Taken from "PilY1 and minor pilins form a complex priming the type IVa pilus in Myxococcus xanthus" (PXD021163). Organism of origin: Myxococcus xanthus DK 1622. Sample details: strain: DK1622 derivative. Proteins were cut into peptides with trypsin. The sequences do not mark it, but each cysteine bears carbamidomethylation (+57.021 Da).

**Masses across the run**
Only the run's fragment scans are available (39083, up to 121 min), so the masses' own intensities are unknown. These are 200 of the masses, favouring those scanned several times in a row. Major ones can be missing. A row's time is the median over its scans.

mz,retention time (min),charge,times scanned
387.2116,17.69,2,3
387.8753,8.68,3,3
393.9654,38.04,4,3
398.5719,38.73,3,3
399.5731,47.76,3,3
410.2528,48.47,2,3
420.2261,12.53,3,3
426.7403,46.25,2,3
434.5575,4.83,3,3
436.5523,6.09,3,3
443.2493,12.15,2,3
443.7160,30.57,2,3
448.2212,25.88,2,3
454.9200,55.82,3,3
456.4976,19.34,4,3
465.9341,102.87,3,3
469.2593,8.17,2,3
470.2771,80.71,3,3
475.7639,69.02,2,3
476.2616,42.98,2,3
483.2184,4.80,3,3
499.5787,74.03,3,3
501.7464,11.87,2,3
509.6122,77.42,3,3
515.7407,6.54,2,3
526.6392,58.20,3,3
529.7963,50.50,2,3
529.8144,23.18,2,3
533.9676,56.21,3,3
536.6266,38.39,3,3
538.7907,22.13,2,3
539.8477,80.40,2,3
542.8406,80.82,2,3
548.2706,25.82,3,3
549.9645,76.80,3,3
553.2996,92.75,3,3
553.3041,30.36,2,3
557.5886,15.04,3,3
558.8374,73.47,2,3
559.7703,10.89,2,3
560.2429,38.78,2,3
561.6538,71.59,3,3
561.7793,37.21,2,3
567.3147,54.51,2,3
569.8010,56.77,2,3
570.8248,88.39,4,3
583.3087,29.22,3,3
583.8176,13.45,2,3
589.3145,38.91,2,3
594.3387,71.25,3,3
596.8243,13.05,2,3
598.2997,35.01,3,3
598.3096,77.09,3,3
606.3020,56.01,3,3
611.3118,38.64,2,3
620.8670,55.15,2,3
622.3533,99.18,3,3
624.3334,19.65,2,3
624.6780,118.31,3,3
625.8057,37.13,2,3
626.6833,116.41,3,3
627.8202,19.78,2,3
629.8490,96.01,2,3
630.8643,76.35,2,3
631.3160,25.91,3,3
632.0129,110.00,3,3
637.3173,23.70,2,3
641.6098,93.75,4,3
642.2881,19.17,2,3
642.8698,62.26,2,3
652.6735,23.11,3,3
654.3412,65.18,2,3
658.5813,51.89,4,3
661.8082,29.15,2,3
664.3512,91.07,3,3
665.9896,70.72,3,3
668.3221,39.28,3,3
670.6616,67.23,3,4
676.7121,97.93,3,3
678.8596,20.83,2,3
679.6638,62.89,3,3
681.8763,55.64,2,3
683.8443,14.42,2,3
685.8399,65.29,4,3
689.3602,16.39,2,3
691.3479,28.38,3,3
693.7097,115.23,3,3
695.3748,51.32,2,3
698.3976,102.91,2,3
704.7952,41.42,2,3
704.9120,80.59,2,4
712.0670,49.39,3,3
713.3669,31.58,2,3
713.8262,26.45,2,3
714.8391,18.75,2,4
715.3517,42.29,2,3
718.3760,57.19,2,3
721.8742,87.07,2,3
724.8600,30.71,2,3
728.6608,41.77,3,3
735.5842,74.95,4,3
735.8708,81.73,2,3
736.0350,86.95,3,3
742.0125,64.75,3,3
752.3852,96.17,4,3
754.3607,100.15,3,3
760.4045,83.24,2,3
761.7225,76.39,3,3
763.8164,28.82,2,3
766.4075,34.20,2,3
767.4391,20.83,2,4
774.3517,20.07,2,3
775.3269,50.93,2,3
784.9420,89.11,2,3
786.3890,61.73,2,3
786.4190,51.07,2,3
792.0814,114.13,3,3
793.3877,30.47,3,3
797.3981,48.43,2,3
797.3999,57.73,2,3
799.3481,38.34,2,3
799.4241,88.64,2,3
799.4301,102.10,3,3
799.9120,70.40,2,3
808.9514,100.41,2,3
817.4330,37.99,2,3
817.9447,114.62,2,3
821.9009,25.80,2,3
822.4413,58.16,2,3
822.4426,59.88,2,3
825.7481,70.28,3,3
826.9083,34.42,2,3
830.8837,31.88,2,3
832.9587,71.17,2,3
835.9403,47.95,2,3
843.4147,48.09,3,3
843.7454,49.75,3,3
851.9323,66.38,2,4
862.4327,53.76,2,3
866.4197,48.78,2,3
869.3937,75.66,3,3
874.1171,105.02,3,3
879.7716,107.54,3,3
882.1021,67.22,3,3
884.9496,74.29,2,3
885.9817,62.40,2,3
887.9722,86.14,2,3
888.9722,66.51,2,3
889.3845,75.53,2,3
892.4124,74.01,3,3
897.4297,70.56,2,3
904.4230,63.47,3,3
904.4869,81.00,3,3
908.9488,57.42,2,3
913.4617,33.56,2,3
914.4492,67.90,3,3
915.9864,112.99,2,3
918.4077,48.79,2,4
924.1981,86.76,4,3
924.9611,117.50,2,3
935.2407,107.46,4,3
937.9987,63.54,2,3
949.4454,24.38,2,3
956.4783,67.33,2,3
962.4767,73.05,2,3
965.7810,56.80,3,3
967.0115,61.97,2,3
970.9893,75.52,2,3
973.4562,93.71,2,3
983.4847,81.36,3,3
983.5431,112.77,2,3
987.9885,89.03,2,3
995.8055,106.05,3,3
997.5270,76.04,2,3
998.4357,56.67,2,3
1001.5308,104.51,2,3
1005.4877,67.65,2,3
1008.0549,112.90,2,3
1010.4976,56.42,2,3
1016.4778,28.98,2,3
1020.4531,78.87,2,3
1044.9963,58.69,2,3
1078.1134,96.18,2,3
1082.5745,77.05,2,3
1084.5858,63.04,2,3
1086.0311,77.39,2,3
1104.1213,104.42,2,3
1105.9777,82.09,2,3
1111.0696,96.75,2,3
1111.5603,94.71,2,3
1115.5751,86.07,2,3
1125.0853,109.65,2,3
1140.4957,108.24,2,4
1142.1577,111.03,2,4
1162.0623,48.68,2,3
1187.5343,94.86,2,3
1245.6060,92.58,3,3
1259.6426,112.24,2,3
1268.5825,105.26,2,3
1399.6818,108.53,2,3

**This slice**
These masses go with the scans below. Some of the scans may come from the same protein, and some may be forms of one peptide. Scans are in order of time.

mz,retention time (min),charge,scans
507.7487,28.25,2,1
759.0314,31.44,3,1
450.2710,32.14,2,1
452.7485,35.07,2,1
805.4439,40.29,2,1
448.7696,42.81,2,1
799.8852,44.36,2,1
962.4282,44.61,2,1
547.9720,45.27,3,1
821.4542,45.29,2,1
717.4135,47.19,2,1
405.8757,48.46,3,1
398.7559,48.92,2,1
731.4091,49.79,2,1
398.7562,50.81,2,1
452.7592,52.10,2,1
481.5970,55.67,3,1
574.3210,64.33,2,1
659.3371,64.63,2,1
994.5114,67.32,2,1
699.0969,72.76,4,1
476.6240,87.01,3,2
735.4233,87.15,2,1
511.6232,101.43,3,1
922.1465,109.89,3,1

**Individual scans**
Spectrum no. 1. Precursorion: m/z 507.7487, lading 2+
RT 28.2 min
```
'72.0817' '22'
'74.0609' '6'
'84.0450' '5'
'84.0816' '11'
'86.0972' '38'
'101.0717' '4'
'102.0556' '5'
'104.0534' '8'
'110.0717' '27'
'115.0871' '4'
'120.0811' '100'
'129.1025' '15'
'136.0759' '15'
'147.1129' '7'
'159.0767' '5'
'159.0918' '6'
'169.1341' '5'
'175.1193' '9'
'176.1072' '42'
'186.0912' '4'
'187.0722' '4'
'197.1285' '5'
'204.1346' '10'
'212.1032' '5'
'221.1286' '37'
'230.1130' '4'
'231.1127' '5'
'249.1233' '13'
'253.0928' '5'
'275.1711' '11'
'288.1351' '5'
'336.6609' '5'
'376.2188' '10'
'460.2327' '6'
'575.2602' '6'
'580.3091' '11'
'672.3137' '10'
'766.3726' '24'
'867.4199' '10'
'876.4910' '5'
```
Proposed peptide: FTGEGFTAGK
Estimated confidence: high
Source protein: Sigma-54 dependent transcriptional regulator, Fis family (MXAN_2501, Q1D9F3)
Annotated peaks: 74.06 (Imm-T); 84.05 (Imm-E-H2O); 84.08 (Imm-K-NH3); 102.06 (Imm-E); 120.08 (Imm-F); 129.10 (y1-H2O); 147.11 (y1); 159.08 (int. TG); 187.07 (int. GE); 204.13 (y2); 212.10 (int. TAG-H2O); 221.13 (a2); 230.11 (int. TAG); 231.11 (b2-H2O); 249.12 (b2); 275.17 (y3); 288.14 (b3-H2O); 376.22 (y4); 580.31 (y6); 766.37 (y8); 867.42 (y9)

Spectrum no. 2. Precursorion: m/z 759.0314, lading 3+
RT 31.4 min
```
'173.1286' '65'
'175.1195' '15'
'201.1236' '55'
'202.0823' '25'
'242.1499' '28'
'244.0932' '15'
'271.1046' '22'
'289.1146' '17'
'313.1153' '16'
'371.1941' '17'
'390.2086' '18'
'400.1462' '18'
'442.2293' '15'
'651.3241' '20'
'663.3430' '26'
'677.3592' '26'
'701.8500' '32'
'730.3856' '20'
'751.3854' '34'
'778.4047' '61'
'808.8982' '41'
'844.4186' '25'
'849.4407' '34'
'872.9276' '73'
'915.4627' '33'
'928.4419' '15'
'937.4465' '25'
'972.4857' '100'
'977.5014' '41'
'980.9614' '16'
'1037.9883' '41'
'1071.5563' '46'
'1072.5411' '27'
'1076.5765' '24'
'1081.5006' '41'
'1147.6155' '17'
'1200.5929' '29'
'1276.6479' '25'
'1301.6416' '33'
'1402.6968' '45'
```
Proposed peptide: ISGGSEGADVTTEVGHTTSVQSR
Estimated confidence: high
Source protein: Sigma-54 dependent transcriptional regulator, Fis family (MXAN_2501, Q1D9F3)
Annotated peaks: 173.13 (a2); 175.12 (y1); 201.12 (b2); 202.08 (int. SGG); 244.09 (int. GAD); 289.11 (int. SGGS); 390.21 (y3); 651.32 (y12(2+)); 677.36 (y6); 701.85 (y13(2+)); 751.39 (y14(2+)); 778.40 (y7); 808.90 (y15(2+)); 844.42 (y16(2+)); 872.93 (y17(2+)); 915.46 (y8); 928.44 (y18-H2O(2+)); 937.45 (y18(2+)); 972.49 (y9); 980.96 (y19(2+)); 1037.99 (y21(2+)); 1071.56 (y10); 1081.50 (y22(2+)); 1200.59 (y11); 1301.64 (y12); 1402.70 (y13)
Probably mixed in: LQEAVQSVTGATGTR (2+, m/z 759.40): 242.15 (b2); 371.19 (b3); 442.23 (b4); 663.34 (y7); 849.44 (y9); 977.50 (y10); 1076.58 (y11); 1276.65 (y13)

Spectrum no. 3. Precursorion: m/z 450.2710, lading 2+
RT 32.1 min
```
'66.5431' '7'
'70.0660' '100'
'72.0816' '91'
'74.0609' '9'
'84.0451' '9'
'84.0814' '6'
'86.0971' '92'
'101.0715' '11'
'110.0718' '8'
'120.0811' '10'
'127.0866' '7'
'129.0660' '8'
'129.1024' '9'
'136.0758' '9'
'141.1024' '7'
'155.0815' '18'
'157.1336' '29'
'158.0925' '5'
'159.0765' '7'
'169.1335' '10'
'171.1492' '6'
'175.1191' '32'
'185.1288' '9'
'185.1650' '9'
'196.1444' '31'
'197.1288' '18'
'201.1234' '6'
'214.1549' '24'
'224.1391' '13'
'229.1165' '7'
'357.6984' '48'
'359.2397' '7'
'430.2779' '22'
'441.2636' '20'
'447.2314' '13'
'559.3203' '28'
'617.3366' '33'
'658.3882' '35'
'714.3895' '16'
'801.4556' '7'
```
Proposed peptide: QIVEAALR
Estimated confidence: high
Source protein: Sigma-54 dependent transcriptional regulator, Fis family (MXAN_2501, Q1D9F3)
Annotated peaks: 72.08 (Imm-V); 84.05 (Imm-E-H2O); 86.10 (Imm-L/I); 101.07 (a1); 157.13 (int. AL-CO); 158.09 (y1-NH3); 175.12 (y1); 185.13 (int. AL); 201.12 (int. VE-CO); 214.15 (a2); 224.14 (b2-H2O); 229.12 (int. VE); 359.24 (y3); 430.28 (y4); 441.26 (parent-H2O(2+)); 559.32 (y5); 658.39 (y6)

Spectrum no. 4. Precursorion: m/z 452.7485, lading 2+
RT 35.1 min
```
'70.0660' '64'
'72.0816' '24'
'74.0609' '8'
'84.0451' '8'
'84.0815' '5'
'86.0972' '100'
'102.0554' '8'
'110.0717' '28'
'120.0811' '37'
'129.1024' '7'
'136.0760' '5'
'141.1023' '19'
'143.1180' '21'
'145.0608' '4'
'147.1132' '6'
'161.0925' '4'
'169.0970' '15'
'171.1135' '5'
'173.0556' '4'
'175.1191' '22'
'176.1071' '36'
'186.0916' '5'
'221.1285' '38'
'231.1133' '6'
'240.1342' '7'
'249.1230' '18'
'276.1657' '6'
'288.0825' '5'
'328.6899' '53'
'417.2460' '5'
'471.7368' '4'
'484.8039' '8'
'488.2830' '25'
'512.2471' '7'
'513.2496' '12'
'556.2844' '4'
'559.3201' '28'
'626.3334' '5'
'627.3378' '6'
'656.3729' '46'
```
Proposed peptide: FTPAALER
Estimated confidence: high
Source protein: Sigma-54 dependent transcriptional regulator, Fis family (MXAN_2501, Q1D9F3)
Annotated peaks: 70.07 (Imm-P); 74.06 (Imm-T); 84.05 (Imm-E-H2O); 86.10 (Imm-L/I); 102.06 (Imm-E); 120.08 (Imm-F); 141.10 (int. PA-CO); 169.10 (int. PA); 175.12 (y1); 221.13 (a2); 231.11 (b2-H2O); 240.13 (int. PAA); 249.12 (b2); 328.69 (y6(2+)); 417.25 (y3); 488.28 (y4); 559.32 (y5); 656.37 (y6)

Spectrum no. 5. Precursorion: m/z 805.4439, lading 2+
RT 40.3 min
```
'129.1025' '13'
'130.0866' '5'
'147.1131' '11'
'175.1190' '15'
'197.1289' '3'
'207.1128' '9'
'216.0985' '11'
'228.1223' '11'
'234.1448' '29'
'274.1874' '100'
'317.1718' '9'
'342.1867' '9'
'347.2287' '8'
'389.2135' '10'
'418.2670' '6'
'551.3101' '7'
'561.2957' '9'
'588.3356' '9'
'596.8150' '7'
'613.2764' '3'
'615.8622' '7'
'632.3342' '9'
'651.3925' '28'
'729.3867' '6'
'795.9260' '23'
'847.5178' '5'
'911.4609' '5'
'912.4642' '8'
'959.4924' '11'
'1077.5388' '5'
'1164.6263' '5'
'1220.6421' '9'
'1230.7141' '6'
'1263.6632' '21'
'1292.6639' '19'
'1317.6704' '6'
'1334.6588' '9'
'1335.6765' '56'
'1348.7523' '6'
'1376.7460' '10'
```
Proposed peptide: ANRPLVPVNCAAISK
Estimated confidence: high
Source protein: Sigma-54 dependent transcriptional regulator, Fis family (MXAN_2501, Q1D9F3)
Annotated peaks: 129.10 (y1-H2O); 130.09 (y1-NH3); 147.11 (y1); 234.14 (y2); 342.19 (b3); 347.23 (y3); 418.27 (y4); 561.30 (b10(2+)); 596.82 (b11(2+)); 613.28 (int. PVNCAA); 632.33 (b12(2+)); 651.39 (b6); 847.52 (b8); 959.49 (y9); 1263.66 (b12); 1348.75 (a13); 1376.75 (b13)

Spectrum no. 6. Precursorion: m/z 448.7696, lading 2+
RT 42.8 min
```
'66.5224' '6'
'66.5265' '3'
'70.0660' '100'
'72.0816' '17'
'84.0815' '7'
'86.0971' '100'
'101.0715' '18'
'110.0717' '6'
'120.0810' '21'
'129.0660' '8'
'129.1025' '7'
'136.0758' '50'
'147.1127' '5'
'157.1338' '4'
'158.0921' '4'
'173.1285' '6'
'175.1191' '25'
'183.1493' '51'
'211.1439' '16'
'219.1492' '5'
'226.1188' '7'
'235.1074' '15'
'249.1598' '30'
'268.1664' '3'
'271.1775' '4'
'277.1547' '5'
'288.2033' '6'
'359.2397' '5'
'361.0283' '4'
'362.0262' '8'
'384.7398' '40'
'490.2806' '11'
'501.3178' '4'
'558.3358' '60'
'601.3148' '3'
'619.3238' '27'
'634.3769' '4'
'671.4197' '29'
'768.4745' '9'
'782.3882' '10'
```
Proposed peptide: GAPLGNVLR
Estimated confidence: high
Source protein: RNA polymerase-associated protein RapA (MXAN_0737, Q1DEC0)
Annotated peaks: 70.07 (Imm-P); 72.08 (Imm-V); 86.10 (Imm-L/I); 101.07 (a2); 129.07 (b2); 158.09 (y1-NH3); 175.12 (y1); 183.15 (int. PL-CO); 211.14 (int. PL); 226.12 (b3); 268.17 (int. PLG); 271.18 (y2-NH3); 288.20 (y2); 384.74 (y7(2+)); 501.32 (y4); 558.34 (y5); 671.42 (y6); 768.47 (y7)

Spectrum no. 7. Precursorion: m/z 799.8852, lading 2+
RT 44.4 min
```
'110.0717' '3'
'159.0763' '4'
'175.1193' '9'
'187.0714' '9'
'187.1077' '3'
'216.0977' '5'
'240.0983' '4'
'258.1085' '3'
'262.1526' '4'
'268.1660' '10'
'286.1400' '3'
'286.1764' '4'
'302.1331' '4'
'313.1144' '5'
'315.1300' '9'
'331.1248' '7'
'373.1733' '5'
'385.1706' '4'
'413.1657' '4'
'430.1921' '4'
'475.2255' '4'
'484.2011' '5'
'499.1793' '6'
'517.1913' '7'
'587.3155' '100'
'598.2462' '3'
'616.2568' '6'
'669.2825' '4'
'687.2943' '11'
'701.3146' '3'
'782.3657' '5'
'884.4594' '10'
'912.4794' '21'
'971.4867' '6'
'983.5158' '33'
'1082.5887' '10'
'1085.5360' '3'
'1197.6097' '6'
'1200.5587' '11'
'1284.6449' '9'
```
Proposed peptide: GEQSDVAIPDPEVSR
Estimated confidence: high
Source protein: Sigma-54 dependent transcriptional regulator, Fis family (MXAN_2501, Q1D9F3)
Annotated peaks: 159.08 (a2); 175.12 (y1); 187.07 (b2); 187.11 (int. VS); 216.10 (int. QS); 240.10 (int. EQ-H2O); 258.11 (int. EQ); 262.15 (y2); 286.14 (int. DVA); 302.13 (int. SDV); 313.11 (int. QSD-H2O); 315.13 (b3); 331.12 (int. QSD); 373.17 (int. SDVA); 430.19 (int. QSDV); 499.18 (b5-H2O); 517.19 (b5); 587.32 (y5); 598.25 (b6-H2O); 616.26 (b6); 669.28 (b7-H2O); 687.29 (b7); 782.37 (b8-H2O); 912.48 (y8); 983.52 (y9); 1082.59 (y10); 1197.61 (y11); 1284.64 (y12)

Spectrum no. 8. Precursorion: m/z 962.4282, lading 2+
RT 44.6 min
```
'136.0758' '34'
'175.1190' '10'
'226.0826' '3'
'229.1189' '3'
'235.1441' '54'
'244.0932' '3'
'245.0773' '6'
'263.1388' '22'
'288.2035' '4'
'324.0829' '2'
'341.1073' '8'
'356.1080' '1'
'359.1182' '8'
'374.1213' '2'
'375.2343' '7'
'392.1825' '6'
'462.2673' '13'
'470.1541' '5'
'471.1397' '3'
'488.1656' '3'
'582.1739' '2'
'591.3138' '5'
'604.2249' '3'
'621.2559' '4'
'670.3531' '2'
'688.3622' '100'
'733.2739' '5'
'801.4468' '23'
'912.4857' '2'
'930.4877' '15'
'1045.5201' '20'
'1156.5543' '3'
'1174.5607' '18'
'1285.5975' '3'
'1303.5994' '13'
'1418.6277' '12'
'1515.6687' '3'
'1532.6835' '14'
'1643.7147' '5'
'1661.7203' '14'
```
Proposed peptide: YVENDEEDELPESSLR
Estimated confidence: high
Source protein: RNA polymerase-associated protein RapA (MXAN_0737, Q1DEC0)
Annotated peaks: 136.08 (Imm-Y); 175.12 (y1); 226.08 (int. EN-H2O); 229.12 (int. VE); 235.14 (a2); 244.09 (int. EN); 245.08 (int. DE); 263.14 (b2); 288.20 (y2); 341.11 (int. END-H2O); 356.11 (int. DEE-H2O); 359.12 (int. END); 374.12 (int. DEE); 375.23 (y3); 392.18 (b3); 462.27 (y4); 488.17 (int. ENDE); 591.31 (y5); 604.22 (b5-NH3); 621.26 (b5); 670.35 (y6-H2O); 688.36 (y6); 733.27 (b6-NH3); 801.45 (y7); 912.49 (y8-H2O); 930.49 (y8); 1045.52 (y9); 1156.55 (y10-H2O); 1174.56 (y10); 1285.60 (y11-H2O); 1303.60 (y11); 1418.63 (y12); 1532.68 (y13); 1643.71 (y14-H2O); 1661.72 (y14)

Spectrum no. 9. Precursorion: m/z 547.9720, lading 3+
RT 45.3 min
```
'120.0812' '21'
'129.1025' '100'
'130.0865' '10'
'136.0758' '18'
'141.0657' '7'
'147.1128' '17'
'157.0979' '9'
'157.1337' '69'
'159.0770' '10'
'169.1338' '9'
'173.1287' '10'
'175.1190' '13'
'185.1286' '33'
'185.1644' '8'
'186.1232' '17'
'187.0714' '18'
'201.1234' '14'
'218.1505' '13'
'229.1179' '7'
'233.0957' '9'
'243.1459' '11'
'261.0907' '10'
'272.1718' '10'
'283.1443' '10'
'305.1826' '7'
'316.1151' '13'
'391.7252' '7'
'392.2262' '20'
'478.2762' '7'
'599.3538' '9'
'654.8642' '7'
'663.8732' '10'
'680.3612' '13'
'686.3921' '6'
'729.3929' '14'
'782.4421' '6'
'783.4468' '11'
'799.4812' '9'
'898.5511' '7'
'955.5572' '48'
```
Proposed peptide: ALMEGGKPSAAVQALAK
Estimated confidence: fairly high
Source protein: RNA polymerase-associated protein RapA (MXAN_0737, Q1DEC0)
Annotated peaks: 129.10 (y1-H2O); 130.09 (y1-NH3); 147.11 (y1); 157.13 (a2); 185.13 (b2); 201.12 (y2-NH3); 218.15 (y2); 243.15 (int. GGK); 599.35 (y13(2+)); 654.86 (y14-H2O(2+)); 663.87 (y14(2+)); 729.39 (y15(2+)); 955.56 (y10)

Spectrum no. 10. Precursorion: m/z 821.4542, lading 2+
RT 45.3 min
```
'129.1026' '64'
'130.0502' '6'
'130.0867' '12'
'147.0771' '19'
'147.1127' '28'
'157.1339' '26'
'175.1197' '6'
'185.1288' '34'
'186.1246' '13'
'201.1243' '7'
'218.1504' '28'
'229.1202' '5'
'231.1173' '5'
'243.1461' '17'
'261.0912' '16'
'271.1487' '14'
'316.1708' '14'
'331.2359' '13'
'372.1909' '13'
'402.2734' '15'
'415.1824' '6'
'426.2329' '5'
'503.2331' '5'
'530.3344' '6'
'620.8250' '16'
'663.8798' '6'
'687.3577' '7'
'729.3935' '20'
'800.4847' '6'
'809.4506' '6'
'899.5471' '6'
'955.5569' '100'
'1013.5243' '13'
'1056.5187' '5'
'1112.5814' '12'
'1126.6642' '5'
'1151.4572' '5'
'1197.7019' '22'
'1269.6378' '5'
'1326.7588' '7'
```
The same neutral mass as scan 9, in a different charge state and at about the same time. The peaks in common include scan 9's b2, y1, y2, y10, y14(2+) and y15(2+).
Proposed peptide: ALMEGGKPSAAVQALAK
Estimated confidence: high
Source protein: RNA polymerase-associated protein RapA (MXAN_0737, Q1DEC0)
Annotated peaks: 129.10 (y1-H2O); 130.09 (y1-NH3); 147.11 (y1); 157.13 (a2); 185.13 (b2); 186.12 (int. GK); 201.12 (y2-NH3); 218.15 (y2); 243.15 (int. GGK); 261.09 (int. ME); 316.17 (b3); 331.24 (y3); 372.19 (int. EGGK); 402.27 (y4); 530.33 (y5); 620.83 (b13(2+)); 663.88 (y14(2+)); 687.36 (b7); 729.39 (y15(2+)); 955.56 (y10); 1013.52 (b11); 1112.58 (b12); 1197.70 (y13); 1326.76 (y14)

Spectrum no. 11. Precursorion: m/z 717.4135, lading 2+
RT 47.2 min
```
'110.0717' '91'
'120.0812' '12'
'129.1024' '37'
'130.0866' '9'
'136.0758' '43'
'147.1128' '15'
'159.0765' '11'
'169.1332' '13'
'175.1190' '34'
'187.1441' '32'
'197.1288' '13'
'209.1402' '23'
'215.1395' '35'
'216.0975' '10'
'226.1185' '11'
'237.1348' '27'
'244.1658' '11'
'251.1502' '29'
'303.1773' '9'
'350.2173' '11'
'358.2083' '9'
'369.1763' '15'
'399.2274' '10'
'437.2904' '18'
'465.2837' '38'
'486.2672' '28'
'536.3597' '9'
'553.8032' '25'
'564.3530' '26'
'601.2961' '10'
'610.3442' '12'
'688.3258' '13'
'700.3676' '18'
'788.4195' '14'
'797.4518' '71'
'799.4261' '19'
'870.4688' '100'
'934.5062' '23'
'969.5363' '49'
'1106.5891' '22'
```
Proposed peptide: TLLHVAVVDGAGGPK
Estimated confidence: fairly high
Source protein: RNA polymerase-associated protein RapA (MXAN_0737, Q1DEC0)
Annotated peaks: 110.07 (Imm-H); 129.10 (y1-H2O); 130.09 (y1-NH3); 147.11 (y1); 187.14 (a2); 197.13 (b2-H2O); 209.14 (int. HV-CO); 215.14 (b2); 237.13 (int. HV); 244.17 (y2); 251.15 (int. LH); 350.22 (int. LHV); 358.21 (y4); 437.29 (a4); 465.28 (b4); 486.27 (y6); 536.36 (a5); 553.80 (y12(2+)); 564.35 (b5); 601.30 (y7); 610.34 (y13(2+)); 700.37 (y8); 799.43 (y9); 870.47 (y10); 969.54 (y11); 1106.59 (y12)

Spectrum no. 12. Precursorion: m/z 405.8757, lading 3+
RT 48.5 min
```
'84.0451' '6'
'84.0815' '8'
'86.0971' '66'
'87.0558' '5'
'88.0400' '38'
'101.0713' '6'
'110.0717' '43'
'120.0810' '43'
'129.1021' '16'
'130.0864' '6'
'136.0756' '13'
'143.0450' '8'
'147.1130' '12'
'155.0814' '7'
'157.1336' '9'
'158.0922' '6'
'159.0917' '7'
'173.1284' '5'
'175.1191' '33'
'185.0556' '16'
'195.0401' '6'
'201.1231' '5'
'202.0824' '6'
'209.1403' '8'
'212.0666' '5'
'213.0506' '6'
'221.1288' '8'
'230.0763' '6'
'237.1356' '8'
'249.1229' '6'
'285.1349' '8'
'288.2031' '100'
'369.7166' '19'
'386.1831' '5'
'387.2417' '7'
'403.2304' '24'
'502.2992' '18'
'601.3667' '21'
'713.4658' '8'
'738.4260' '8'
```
Proposed peptide: DNTFHVVDLR
Estimated confidence: high
Source protein: Sigma-54 dependent transcriptional regulator, Fis family (MXAN_2501, Q1D9F3)
Annotated peaks: 86.10 (Imm-L/I); 87.06 (Imm-N); 88.04 (a1); 110.07 (Imm-H); 120.08 (Imm-F); 158.09 (y1-NH3); 175.12 (y1); 202.08 (a2); 209.14 (int. HV-CO); 212.07 (b2-H2O); 213.05 (b2-NH3); 221.13 (int. TF-CO); 230.08 (b2); 237.14 (int. HV); 249.12 (int. TF); 285.13 (int. FH); 288.20 (y2); 369.72 (y6(2+)); 386.18 (int. TFH); 403.23 (y3); 502.30 (y4); 601.37 (y5); 738.43 (y6)

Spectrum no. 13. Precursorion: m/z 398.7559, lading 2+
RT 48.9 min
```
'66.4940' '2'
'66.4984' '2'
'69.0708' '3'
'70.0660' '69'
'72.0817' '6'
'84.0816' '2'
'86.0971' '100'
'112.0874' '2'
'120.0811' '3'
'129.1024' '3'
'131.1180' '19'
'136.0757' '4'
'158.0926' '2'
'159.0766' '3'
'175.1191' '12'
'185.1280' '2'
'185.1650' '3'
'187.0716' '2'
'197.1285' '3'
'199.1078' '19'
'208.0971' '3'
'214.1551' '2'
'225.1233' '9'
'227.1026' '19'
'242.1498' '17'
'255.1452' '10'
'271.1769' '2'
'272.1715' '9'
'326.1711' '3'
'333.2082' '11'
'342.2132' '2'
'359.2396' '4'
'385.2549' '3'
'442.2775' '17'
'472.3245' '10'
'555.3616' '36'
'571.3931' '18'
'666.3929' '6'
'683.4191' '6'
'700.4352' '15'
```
Proposed peptide: IQLGLPR
Estimated confidence: fairly high
Annotated peaks: 70.07 (Imm-P); 86.10 (Imm-L/I); 112.09 (Imm-R-NH3); 158.09 (y1-NH3); 175.12 (y1); 214.16 (a2); 225.12 (b2-NH3); 242.15 (b2); 255.15 (y2-NH3); 272.17 (y2); 342.21 (y6(2+)); 385.25 (y3); 442.28 (y4); 555.36 (y5); 666.39 (y6-NH3); 683.42 (y6)

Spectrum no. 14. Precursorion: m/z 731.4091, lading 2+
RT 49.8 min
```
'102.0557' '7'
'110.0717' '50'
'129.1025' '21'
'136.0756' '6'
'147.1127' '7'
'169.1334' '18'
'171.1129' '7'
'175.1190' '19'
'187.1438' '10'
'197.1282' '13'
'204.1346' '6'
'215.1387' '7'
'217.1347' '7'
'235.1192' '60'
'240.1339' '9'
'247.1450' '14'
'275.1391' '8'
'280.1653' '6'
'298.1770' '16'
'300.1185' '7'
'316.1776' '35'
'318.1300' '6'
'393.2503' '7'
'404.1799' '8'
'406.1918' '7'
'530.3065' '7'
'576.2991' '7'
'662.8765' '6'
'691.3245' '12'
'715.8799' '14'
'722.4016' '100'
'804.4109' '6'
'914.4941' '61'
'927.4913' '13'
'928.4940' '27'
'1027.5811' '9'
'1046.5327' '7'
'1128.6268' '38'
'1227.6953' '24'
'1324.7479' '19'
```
Proposed peptide: HPVTLPAEELTVR
Estimated confidence: high
Source protein: RNA polymerase-associated protein RapA (MXAN_0737, Q1DEC0)
Annotated peaks: 102.06 (Imm-E); 110.07 (Imm-H); 169.13 (int. PV-CO); 175.12 (y1); 187.14 (int. TL-CO); 197.13 (int. PV); 215.14 (int. TL); 235.12 (b2); 280.17 (int. PVT-H2O); 298.18 (int. PVT); 316.18 (b3-H2O); 530.31 (b5-H2O); 662.88 (y12(2+)); 722.40 (parent-H2O(2+)); 914.49 (y8); 1027.58 (y9); 1128.63 (y10); 1227.70 (y11); 1324.75 (y12)

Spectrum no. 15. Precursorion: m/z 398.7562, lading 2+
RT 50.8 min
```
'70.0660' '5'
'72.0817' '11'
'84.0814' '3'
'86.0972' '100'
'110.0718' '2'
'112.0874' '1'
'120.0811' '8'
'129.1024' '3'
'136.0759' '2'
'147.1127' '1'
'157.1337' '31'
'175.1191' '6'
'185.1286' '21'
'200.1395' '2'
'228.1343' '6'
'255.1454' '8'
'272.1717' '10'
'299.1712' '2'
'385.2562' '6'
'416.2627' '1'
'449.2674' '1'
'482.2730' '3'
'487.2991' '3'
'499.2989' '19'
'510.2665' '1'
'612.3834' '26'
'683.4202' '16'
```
Proposed peptide: LALNIPR
Estimated confidence: fairly high
Source protein: Acyl carrier protein (MXAN_3949, Q1D5E4)
Annotated peaks: 70.07 (Imm-P); 86.10 (Imm-L/I); 112.09 (Imm-R-NH3); 157.13 (a2); 175.12 (y1); 185.13 (b2); 200.14 (int. LN-CO); 228.13 (int. LN); 255.15 (y2-NH3); 272.17 (y2); 299.17 (int. ALN); 385.26 (y3); 482.27 (y4-NH3); 499.30 (y4); 612.38 (y5); 683.42 (y6)

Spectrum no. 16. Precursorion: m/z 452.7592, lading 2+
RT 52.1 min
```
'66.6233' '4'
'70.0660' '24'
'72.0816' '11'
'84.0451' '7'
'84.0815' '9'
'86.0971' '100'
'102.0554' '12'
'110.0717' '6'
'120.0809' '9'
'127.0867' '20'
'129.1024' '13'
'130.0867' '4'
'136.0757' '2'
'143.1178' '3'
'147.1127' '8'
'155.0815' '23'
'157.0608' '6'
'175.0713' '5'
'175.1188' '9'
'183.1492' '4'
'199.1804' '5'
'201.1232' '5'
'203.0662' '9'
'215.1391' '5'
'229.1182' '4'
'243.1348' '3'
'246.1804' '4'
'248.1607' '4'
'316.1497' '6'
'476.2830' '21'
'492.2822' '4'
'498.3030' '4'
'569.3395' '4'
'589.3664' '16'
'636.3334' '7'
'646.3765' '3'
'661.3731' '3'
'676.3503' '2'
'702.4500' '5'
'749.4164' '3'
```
Proposed peptide: SDLLSTLR
Estimated confidence: high
Source protein: RNA polymerase-associated protein RapA (MXAN_0737, Q1DEC0)
Annotated peaks: 86.10 (Imm-L/I); 175.07 (a2); 175.12 (y1); 201.12 (int. LS); 203.07 (b2); 215.14 (int. TL); 229.12 (int. DL); 316.15 (b3); 476.28 (y4); 589.37 (y5); 702.45 (y6)

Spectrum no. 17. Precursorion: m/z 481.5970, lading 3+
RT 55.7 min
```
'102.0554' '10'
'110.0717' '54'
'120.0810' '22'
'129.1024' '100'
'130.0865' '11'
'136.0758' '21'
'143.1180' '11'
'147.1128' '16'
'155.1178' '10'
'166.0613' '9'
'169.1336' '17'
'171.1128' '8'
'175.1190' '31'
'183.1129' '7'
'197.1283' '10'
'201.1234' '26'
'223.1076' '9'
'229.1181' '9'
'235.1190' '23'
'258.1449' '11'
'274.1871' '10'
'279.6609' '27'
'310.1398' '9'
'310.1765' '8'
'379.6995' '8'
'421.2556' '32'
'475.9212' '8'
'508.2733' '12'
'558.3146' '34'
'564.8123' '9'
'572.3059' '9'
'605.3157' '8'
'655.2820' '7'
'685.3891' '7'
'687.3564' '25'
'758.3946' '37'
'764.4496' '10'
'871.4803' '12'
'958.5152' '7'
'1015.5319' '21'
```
Proposed peptide: KADLGSLAEHFVR
Estimated confidence: high
Source protein: Sigma-54 dependent transcriptional regulator, Fis family (MXAN_2501, Q1D9F3)
Annotated peaks: 102.06 (Imm-E); 110.07 (Imm-H); 120.08 (Imm-F); 143.12 (int. LG-CO); 171.11 (int. LG); 175.12 (y1); 183.11 (b2-NH3); 201.12 (int. SL); 229.12 (int. DL); 258.14 (int. LGS); 274.19 (y2); 279.66 (y4(2+)); 379.70 (y6(2+)); 421.26 (y3); 475.92 (parent-NH3(3+)); 508.27 (y9(2+)); 558.31 (y4); 564.81 (y10(2+)); 572.31 (b6); 685.39 (b7); 687.36 (y5); 758.39 (y6); 871.48 (y7); 958.52 (y8); 1015.53 (y9)

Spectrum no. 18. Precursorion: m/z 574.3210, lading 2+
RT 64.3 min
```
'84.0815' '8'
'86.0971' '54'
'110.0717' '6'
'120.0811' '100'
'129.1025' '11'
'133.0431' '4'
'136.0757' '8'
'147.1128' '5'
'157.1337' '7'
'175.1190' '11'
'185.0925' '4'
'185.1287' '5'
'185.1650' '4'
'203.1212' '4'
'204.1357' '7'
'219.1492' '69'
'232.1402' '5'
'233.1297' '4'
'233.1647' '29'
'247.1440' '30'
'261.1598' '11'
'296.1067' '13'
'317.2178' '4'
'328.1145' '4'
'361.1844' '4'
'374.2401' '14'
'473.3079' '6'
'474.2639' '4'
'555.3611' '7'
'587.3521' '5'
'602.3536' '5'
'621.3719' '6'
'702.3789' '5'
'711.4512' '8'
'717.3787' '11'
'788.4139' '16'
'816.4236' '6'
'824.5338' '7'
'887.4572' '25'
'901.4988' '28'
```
Proposed peptide: FVLADEVGLGK
Estimated confidence: high
Source protein: RNA polymerase-associated protein RapA (MXAN_0737, Q1DEC0)
Annotated peaks: 84.08 (Imm-K-NH3); 86.10 (Imm-L/I); 120.08 (Imm-F); 129.10 (y1-H2O); 147.11 (y1); 157.13 (int. LA-CO); 185.13 (int. LA); 204.14 (y2); 219.15 (a2); 247.14 (b2); 317.22 (y3); 374.24 (y4); 473.31 (y5); 602.35 (y6); 717.38 (y7); 788.41 (y8); 901.50 (y9)

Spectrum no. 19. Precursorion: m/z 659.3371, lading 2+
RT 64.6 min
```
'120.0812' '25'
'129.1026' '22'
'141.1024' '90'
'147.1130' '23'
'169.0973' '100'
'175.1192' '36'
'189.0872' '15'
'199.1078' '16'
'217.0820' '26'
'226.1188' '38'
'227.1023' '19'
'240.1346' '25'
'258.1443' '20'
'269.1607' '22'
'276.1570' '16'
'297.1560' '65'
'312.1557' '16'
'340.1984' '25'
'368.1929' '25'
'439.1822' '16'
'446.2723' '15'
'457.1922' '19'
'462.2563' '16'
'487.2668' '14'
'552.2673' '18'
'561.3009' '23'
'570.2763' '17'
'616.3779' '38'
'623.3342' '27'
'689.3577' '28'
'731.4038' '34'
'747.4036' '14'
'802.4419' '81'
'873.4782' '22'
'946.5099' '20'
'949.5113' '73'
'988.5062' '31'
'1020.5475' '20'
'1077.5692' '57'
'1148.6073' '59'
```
Proposed peptide: DTLDALQSELGR
Estimated confidence: high
Source protein: RNA polymerase-associated protein RapA (MXAN_0737, Q1DEC0)
Annotated peaks: 175.12 (y1); 189.09 (a2); 217.08 (b2); 312.16 (b3-H2O); 561.30 (y5); 689.36 (y6); 802.44 (y7); 873.48 (y8); 988.51 (y9)

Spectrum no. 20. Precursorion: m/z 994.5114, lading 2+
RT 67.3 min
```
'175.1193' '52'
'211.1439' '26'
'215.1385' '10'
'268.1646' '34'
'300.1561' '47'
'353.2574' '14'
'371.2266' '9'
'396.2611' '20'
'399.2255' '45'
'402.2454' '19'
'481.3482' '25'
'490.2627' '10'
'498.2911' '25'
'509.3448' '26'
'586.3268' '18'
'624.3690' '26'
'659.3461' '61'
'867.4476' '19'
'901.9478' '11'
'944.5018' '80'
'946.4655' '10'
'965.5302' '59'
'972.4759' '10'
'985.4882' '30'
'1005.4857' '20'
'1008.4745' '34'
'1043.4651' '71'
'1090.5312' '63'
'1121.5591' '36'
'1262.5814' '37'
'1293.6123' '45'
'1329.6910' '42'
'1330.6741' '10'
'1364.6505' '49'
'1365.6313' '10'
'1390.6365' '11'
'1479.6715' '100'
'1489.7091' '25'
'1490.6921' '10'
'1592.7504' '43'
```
Proposed peptide: KGPLIDAGDISFDQELNR
Estimated confidence: high
Source protein: Sigma-54 dependent transcriptional regulator, Fis family (MXAN_2501, Q1D9F3)
Annotated peaks: 175.12 (y1); 211.14 (int. PL); 268.16 (int. GPL); 300.16 (int. IDA); 396.26 (b4); 402.25 (y3); 481.35 (a5); 509.34 (b5); 624.37 (b6); 659.35 (y5); 867.45 (b9); 901.95 (y16(2+)); 1008.47 (y8); 1121.56 (y9); 1293.61 (y11); 1364.65 (y12); 1479.67 (y13); 1592.75 (y14)

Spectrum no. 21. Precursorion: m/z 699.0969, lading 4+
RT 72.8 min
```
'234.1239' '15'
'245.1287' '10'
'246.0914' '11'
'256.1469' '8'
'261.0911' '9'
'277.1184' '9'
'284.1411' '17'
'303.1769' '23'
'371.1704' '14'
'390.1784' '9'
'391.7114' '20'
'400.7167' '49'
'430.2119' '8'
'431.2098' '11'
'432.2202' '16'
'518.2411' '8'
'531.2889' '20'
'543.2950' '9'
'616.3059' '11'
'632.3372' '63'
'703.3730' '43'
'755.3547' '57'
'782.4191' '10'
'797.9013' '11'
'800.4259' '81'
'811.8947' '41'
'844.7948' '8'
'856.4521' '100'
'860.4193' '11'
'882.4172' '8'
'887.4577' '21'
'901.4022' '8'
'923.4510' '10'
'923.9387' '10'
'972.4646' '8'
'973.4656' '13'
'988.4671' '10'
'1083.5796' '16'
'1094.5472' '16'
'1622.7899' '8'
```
Proposed peptide: NFQFAHHLVHYDLPWSPATVEQR with an M+1 precursor
Estimated confidence: high
Source protein: RNA polymerase-associated protein RapA (MXAN_0737, Q1DEC0)
Annotated peaks: 234.12 (a2); 256.15 (int. PW-CO); 284.14 (int. PW); 303.18 (y2); 371.17 (int. PWS); 390.18 (b3); 391.71 (y7-H2O(2+)); 400.72 (y7(2+)); 432.22 (y3); 531.29 (y4); 616.31 (b10(2+)); 632.34 (y5); 703.37 (y6); 755.35 (b12(2+)); 782.42 (y7-H2O); 800.43 (y7); 811.89 (b13(2+)); 860.42 (b14(2+)); 887.46 (y8); 988.47 (b16-NH3(2+)); 1094.55 (b9); 1622.79 (b13)

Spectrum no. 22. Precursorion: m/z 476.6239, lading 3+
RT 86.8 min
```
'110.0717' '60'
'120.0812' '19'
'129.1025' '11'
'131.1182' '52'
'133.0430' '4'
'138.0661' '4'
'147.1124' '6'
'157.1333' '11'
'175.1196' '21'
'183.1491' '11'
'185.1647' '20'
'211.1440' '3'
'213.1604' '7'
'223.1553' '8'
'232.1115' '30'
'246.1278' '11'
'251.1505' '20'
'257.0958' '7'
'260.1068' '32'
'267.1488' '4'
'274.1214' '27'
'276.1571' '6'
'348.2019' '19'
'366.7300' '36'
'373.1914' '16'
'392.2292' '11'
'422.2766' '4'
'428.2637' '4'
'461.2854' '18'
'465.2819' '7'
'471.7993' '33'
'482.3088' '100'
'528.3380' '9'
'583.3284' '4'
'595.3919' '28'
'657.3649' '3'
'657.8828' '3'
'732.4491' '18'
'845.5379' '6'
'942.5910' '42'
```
Proposed peptide: LCVIPLHLPPLR
Estimated confidence: high
Source protein: Sigma-54 dependent transcriptional regulator, Fis family (MXAN_2501, Q1D9F3)
Annotated peaks: 110.07 (Imm-H); 133.04 (Imm-C(cam)); 175.12 (y1); 183.15 (int. IP-CO); 185.16 (int. VI-CO); 211.14 (int. IP); 213.16 (int. VI); 223.16 (int. LH-CO); 232.11 (int. CV-CO); 246.13 (a2); 251.15 (int. LH); 260.11 (int. CV); 274.12 (b2); 348.20 (int. PLH); 366.73 (y6(2+)); 373.19 (b3); 461.29 (int. IPLH); 465.28 (y4-NH3); 471.80 (y8(2+)); 482.31 (y4); 528.34 (y9(2+)); 583.33 (b5); 595.39 (y5); 732.45 (y6); 845.54 (y7); 942.59 (y8)

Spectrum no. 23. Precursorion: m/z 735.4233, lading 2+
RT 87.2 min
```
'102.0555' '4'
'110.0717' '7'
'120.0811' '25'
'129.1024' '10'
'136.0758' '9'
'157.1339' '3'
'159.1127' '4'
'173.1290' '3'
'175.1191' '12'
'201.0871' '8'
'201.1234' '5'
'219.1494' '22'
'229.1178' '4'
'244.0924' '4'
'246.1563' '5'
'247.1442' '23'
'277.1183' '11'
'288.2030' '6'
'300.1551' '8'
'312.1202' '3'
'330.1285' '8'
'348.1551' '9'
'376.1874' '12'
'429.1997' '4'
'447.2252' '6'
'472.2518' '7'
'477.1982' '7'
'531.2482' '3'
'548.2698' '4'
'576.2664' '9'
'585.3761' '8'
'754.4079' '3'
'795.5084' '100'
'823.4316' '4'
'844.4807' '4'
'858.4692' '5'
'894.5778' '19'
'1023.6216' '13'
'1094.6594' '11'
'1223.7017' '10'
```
Proposed peptide: VFEAEVPLPTVLR
Estimated confidence: high
Source protein: Sigma-54 dependent transcriptional regulator, Fis family (MXAN_2501, Q1D9F3)
Annotated peaks: 102.06 (Imm-E); 120.08 (Imm-F); 173.13 (int. TV-CO); 175.12 (y1); 201.09 (int. EA); 201.12 (int. TV); 219.15 (a2); 229.12 (int. EV); 247.14 (b2); 277.12 (int. FE); 288.20 (y2); 300.16 (int. AEV); 312.12 (int. EAE-H2O); 330.13 (int. EAE); 348.16 (int. FEA); 376.19 (b3); 429.20 (int. EAEV); 447.23 (b4); 477.20 (int. FEAE); 548.27 (a5); 576.27 (b5); 585.38 (y5); 795.51 (y7); 894.58 (y8); 1023.62 (y9); 1094.66 (y10); 1223.70 (y11)

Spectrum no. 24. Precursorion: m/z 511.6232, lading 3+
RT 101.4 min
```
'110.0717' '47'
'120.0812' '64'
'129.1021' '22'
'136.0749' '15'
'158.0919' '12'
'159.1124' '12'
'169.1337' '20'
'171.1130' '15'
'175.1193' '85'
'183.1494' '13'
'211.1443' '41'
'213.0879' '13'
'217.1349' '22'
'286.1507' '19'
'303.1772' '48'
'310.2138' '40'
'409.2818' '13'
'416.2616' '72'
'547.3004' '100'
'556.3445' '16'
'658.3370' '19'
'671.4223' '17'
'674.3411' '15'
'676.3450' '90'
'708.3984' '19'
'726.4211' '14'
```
Proposed peptide: FPLVVTSLEMLQR
Estimated confidence: high
Source protein: RNA polymerase-associated protein RapA (MXAN_0737, Q1DEC0)
Annotated peaks: 120.08 (Imm-F); 158.09 (y1-NH3); 175.12 (y1); 183.15 (int. PL-CO); 211.14 (int. PL); 217.13 (a2); 286.15 (y2-NH3); 303.18 (y2); 310.21 (int. PLV); 409.28 (int. PLVV); 416.26 (y3); 547.30 (y4); 556.34 (b5); 658.34 (y5-H2O); 676.35 (y5); 726.42 (b7-H2O)

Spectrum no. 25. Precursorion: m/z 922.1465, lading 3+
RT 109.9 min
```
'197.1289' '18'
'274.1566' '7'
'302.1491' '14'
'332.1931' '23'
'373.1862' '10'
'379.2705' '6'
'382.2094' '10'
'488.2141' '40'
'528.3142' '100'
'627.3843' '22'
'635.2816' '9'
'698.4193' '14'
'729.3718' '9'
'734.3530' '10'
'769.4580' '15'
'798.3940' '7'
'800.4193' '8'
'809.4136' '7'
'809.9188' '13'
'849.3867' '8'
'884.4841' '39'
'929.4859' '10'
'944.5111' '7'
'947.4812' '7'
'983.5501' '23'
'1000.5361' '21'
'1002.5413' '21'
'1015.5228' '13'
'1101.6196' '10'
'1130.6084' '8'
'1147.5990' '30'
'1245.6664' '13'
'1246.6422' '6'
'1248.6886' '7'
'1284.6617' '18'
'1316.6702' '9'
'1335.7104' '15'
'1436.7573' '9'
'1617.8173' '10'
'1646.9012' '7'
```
Proposed peptide: SLKGDEVSLAFPGFADFVDAAVPVGQK
Estimated confidence: high
Source protein: RNA polymerase-associated protein RapA (MXAN_0737, Q1DEC0)
Annotated peaks: 197.13 (int. VP); 302.15 (int. FPG); 332.19 (y3); 373.19 (int. AFPG); 382.21 (int. PVGQ); 488.21 (int. PGFAD); 528.31 (y5); 627.38 (y6); 635.28 (int. PGFADF); 698.42 (y7); 729.37 (b7); 769.46 (y8); 798.39 (b8-H2O); 800.42 (y16-H2O(2+)); 809.41 (y16(2+)); 884.48 (y9); 929.49 (b9); 983.55 (y10); 1000.54 (b10); 1130.61 (y11); 1147.60 (b11); 1245.67 (y12); 1284.66 (b13-NH3); 1316.67 (y13); 1617.82 (y16)

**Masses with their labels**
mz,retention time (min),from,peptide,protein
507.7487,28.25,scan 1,FTGEGFTAGK,"Sigma-54 dependent transcriptional regulator, Fis family (Q1D9F3)"
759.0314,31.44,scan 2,ISGGSEGADVTTEVGHTTSVQSR,"Sigma-54 dependent transcriptional regulator, Fis family (Q1D9F3)"
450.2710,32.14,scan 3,QIVEAALR,"Sigma-54 dependent transcriptional regulator, Fis family (Q1D9F3)"
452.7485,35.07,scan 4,FTPAALER,"Sigma-54 dependent transcriptional regulator, Fis family (Q1D9F3)"
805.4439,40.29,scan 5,ANRPLVPVNCAAISK,"Sigma-54 dependent transcriptional regulator, Fis family (Q1D9F3)"
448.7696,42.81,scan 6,GAPLGNVLR,RNA polymerase-associated protein RapA (Q1DEC0)
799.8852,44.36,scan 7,GEQSDVAIPDPEVSR,"Sigma-54 dependent transcriptional regulator, Fis family (Q1D9F3)"
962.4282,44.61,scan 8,YVENDEEDELPESSLR,RNA polymerase-associated protein RapA (Q1DEC0)
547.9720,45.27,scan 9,ALMEGGKPSAAVQALAK,RNA polymerase-associated protein RapA (Q1DEC0)
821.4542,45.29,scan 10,ALMEGGKPSAAVQALAK,RNA polymerase-associated protein RapA (Q1DEC0)
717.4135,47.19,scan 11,TLLHVAVVDGAGGPK,RNA polymerase-associated protein RapA (Q1DEC0)
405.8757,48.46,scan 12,DNTFHVVDLR,"Sigma-54 dependent transcriptional regulator, Fis family (Q1D9F3)"
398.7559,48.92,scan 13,IQLGLPR,-
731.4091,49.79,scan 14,HPVTLPAEELTVR,RNA polymerase-associated protein RapA (Q1DEC0)
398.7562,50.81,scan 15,LALNIPR,Acyl carrier protein (Q1D5E4)
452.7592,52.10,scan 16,SDLLSTLR,RNA polymerase-associated protein RapA (Q1DEC0)
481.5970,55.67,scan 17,KADLGSLAEHFVR,"Sigma-54 dependent transcriptional regulator, Fis family (Q1D9F3)"
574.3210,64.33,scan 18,FVLADEVGLGK,RNA polymerase-associated protein RapA (Q1DEC0)
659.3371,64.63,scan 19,DTLDALQSELGR,RNA polymerase-associated protein RapA (Q1DEC0)
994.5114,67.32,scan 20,KGPLIDAGDISFDQELNR,"Sigma-54 dependent transcriptional regulator, Fis family (Q1D9F3)"
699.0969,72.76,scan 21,NFQFAHHLVHYDLPWSPATVEQR with an M+1 precursor,RNA polymerase-associated protein RapA (Q1DEC0)
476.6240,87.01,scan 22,LCVIPLHLPPLR,"Sigma-54 dependent transcriptional regulator, Fis family (Q1D9F3)"
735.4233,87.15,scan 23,VFEAEVPLPTVLR,"Sigma-54 dependent transcriptional regulator, Fis family (Q1D9F3)"
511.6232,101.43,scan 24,FPLVVTSLEMLQR,RNA polymerase-associated protein RapA (Q1DEC0)
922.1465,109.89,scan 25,SLKGDEVSLAFPGFADFVDAAVPVGQK,RNA polymerase-associated protein RapA (Q1DEC0)

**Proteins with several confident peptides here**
- Scans 1, 2, 3, 4, 5, 7, 12, 17, 20, 22 and 23: 11 peptides of Sigma-54 dependent transcriptional regulator, Fis family (MXAN_2501, Q1D9F3). These scans cover residues 28-42, 93-115, 140-149, 173-182, 194-206, 279-293, 392-403, 406-418, 429-436, 461-478 and 503-510 of its 546 residues.
- Scans 6, 8, 9, 10, 11, 14, 16, 18, 19, 21, 24 and 25: 11 peptides of RNA polymerase-associated protein RapA (MXAN_0737, Q1DEC0). These scans cover residues 96-111, 117-124, 181-191, 259-271, 365-381, 431-443, 457-465, 527-538, 582-604, 890-904 and 919-945 of its 1022 residues.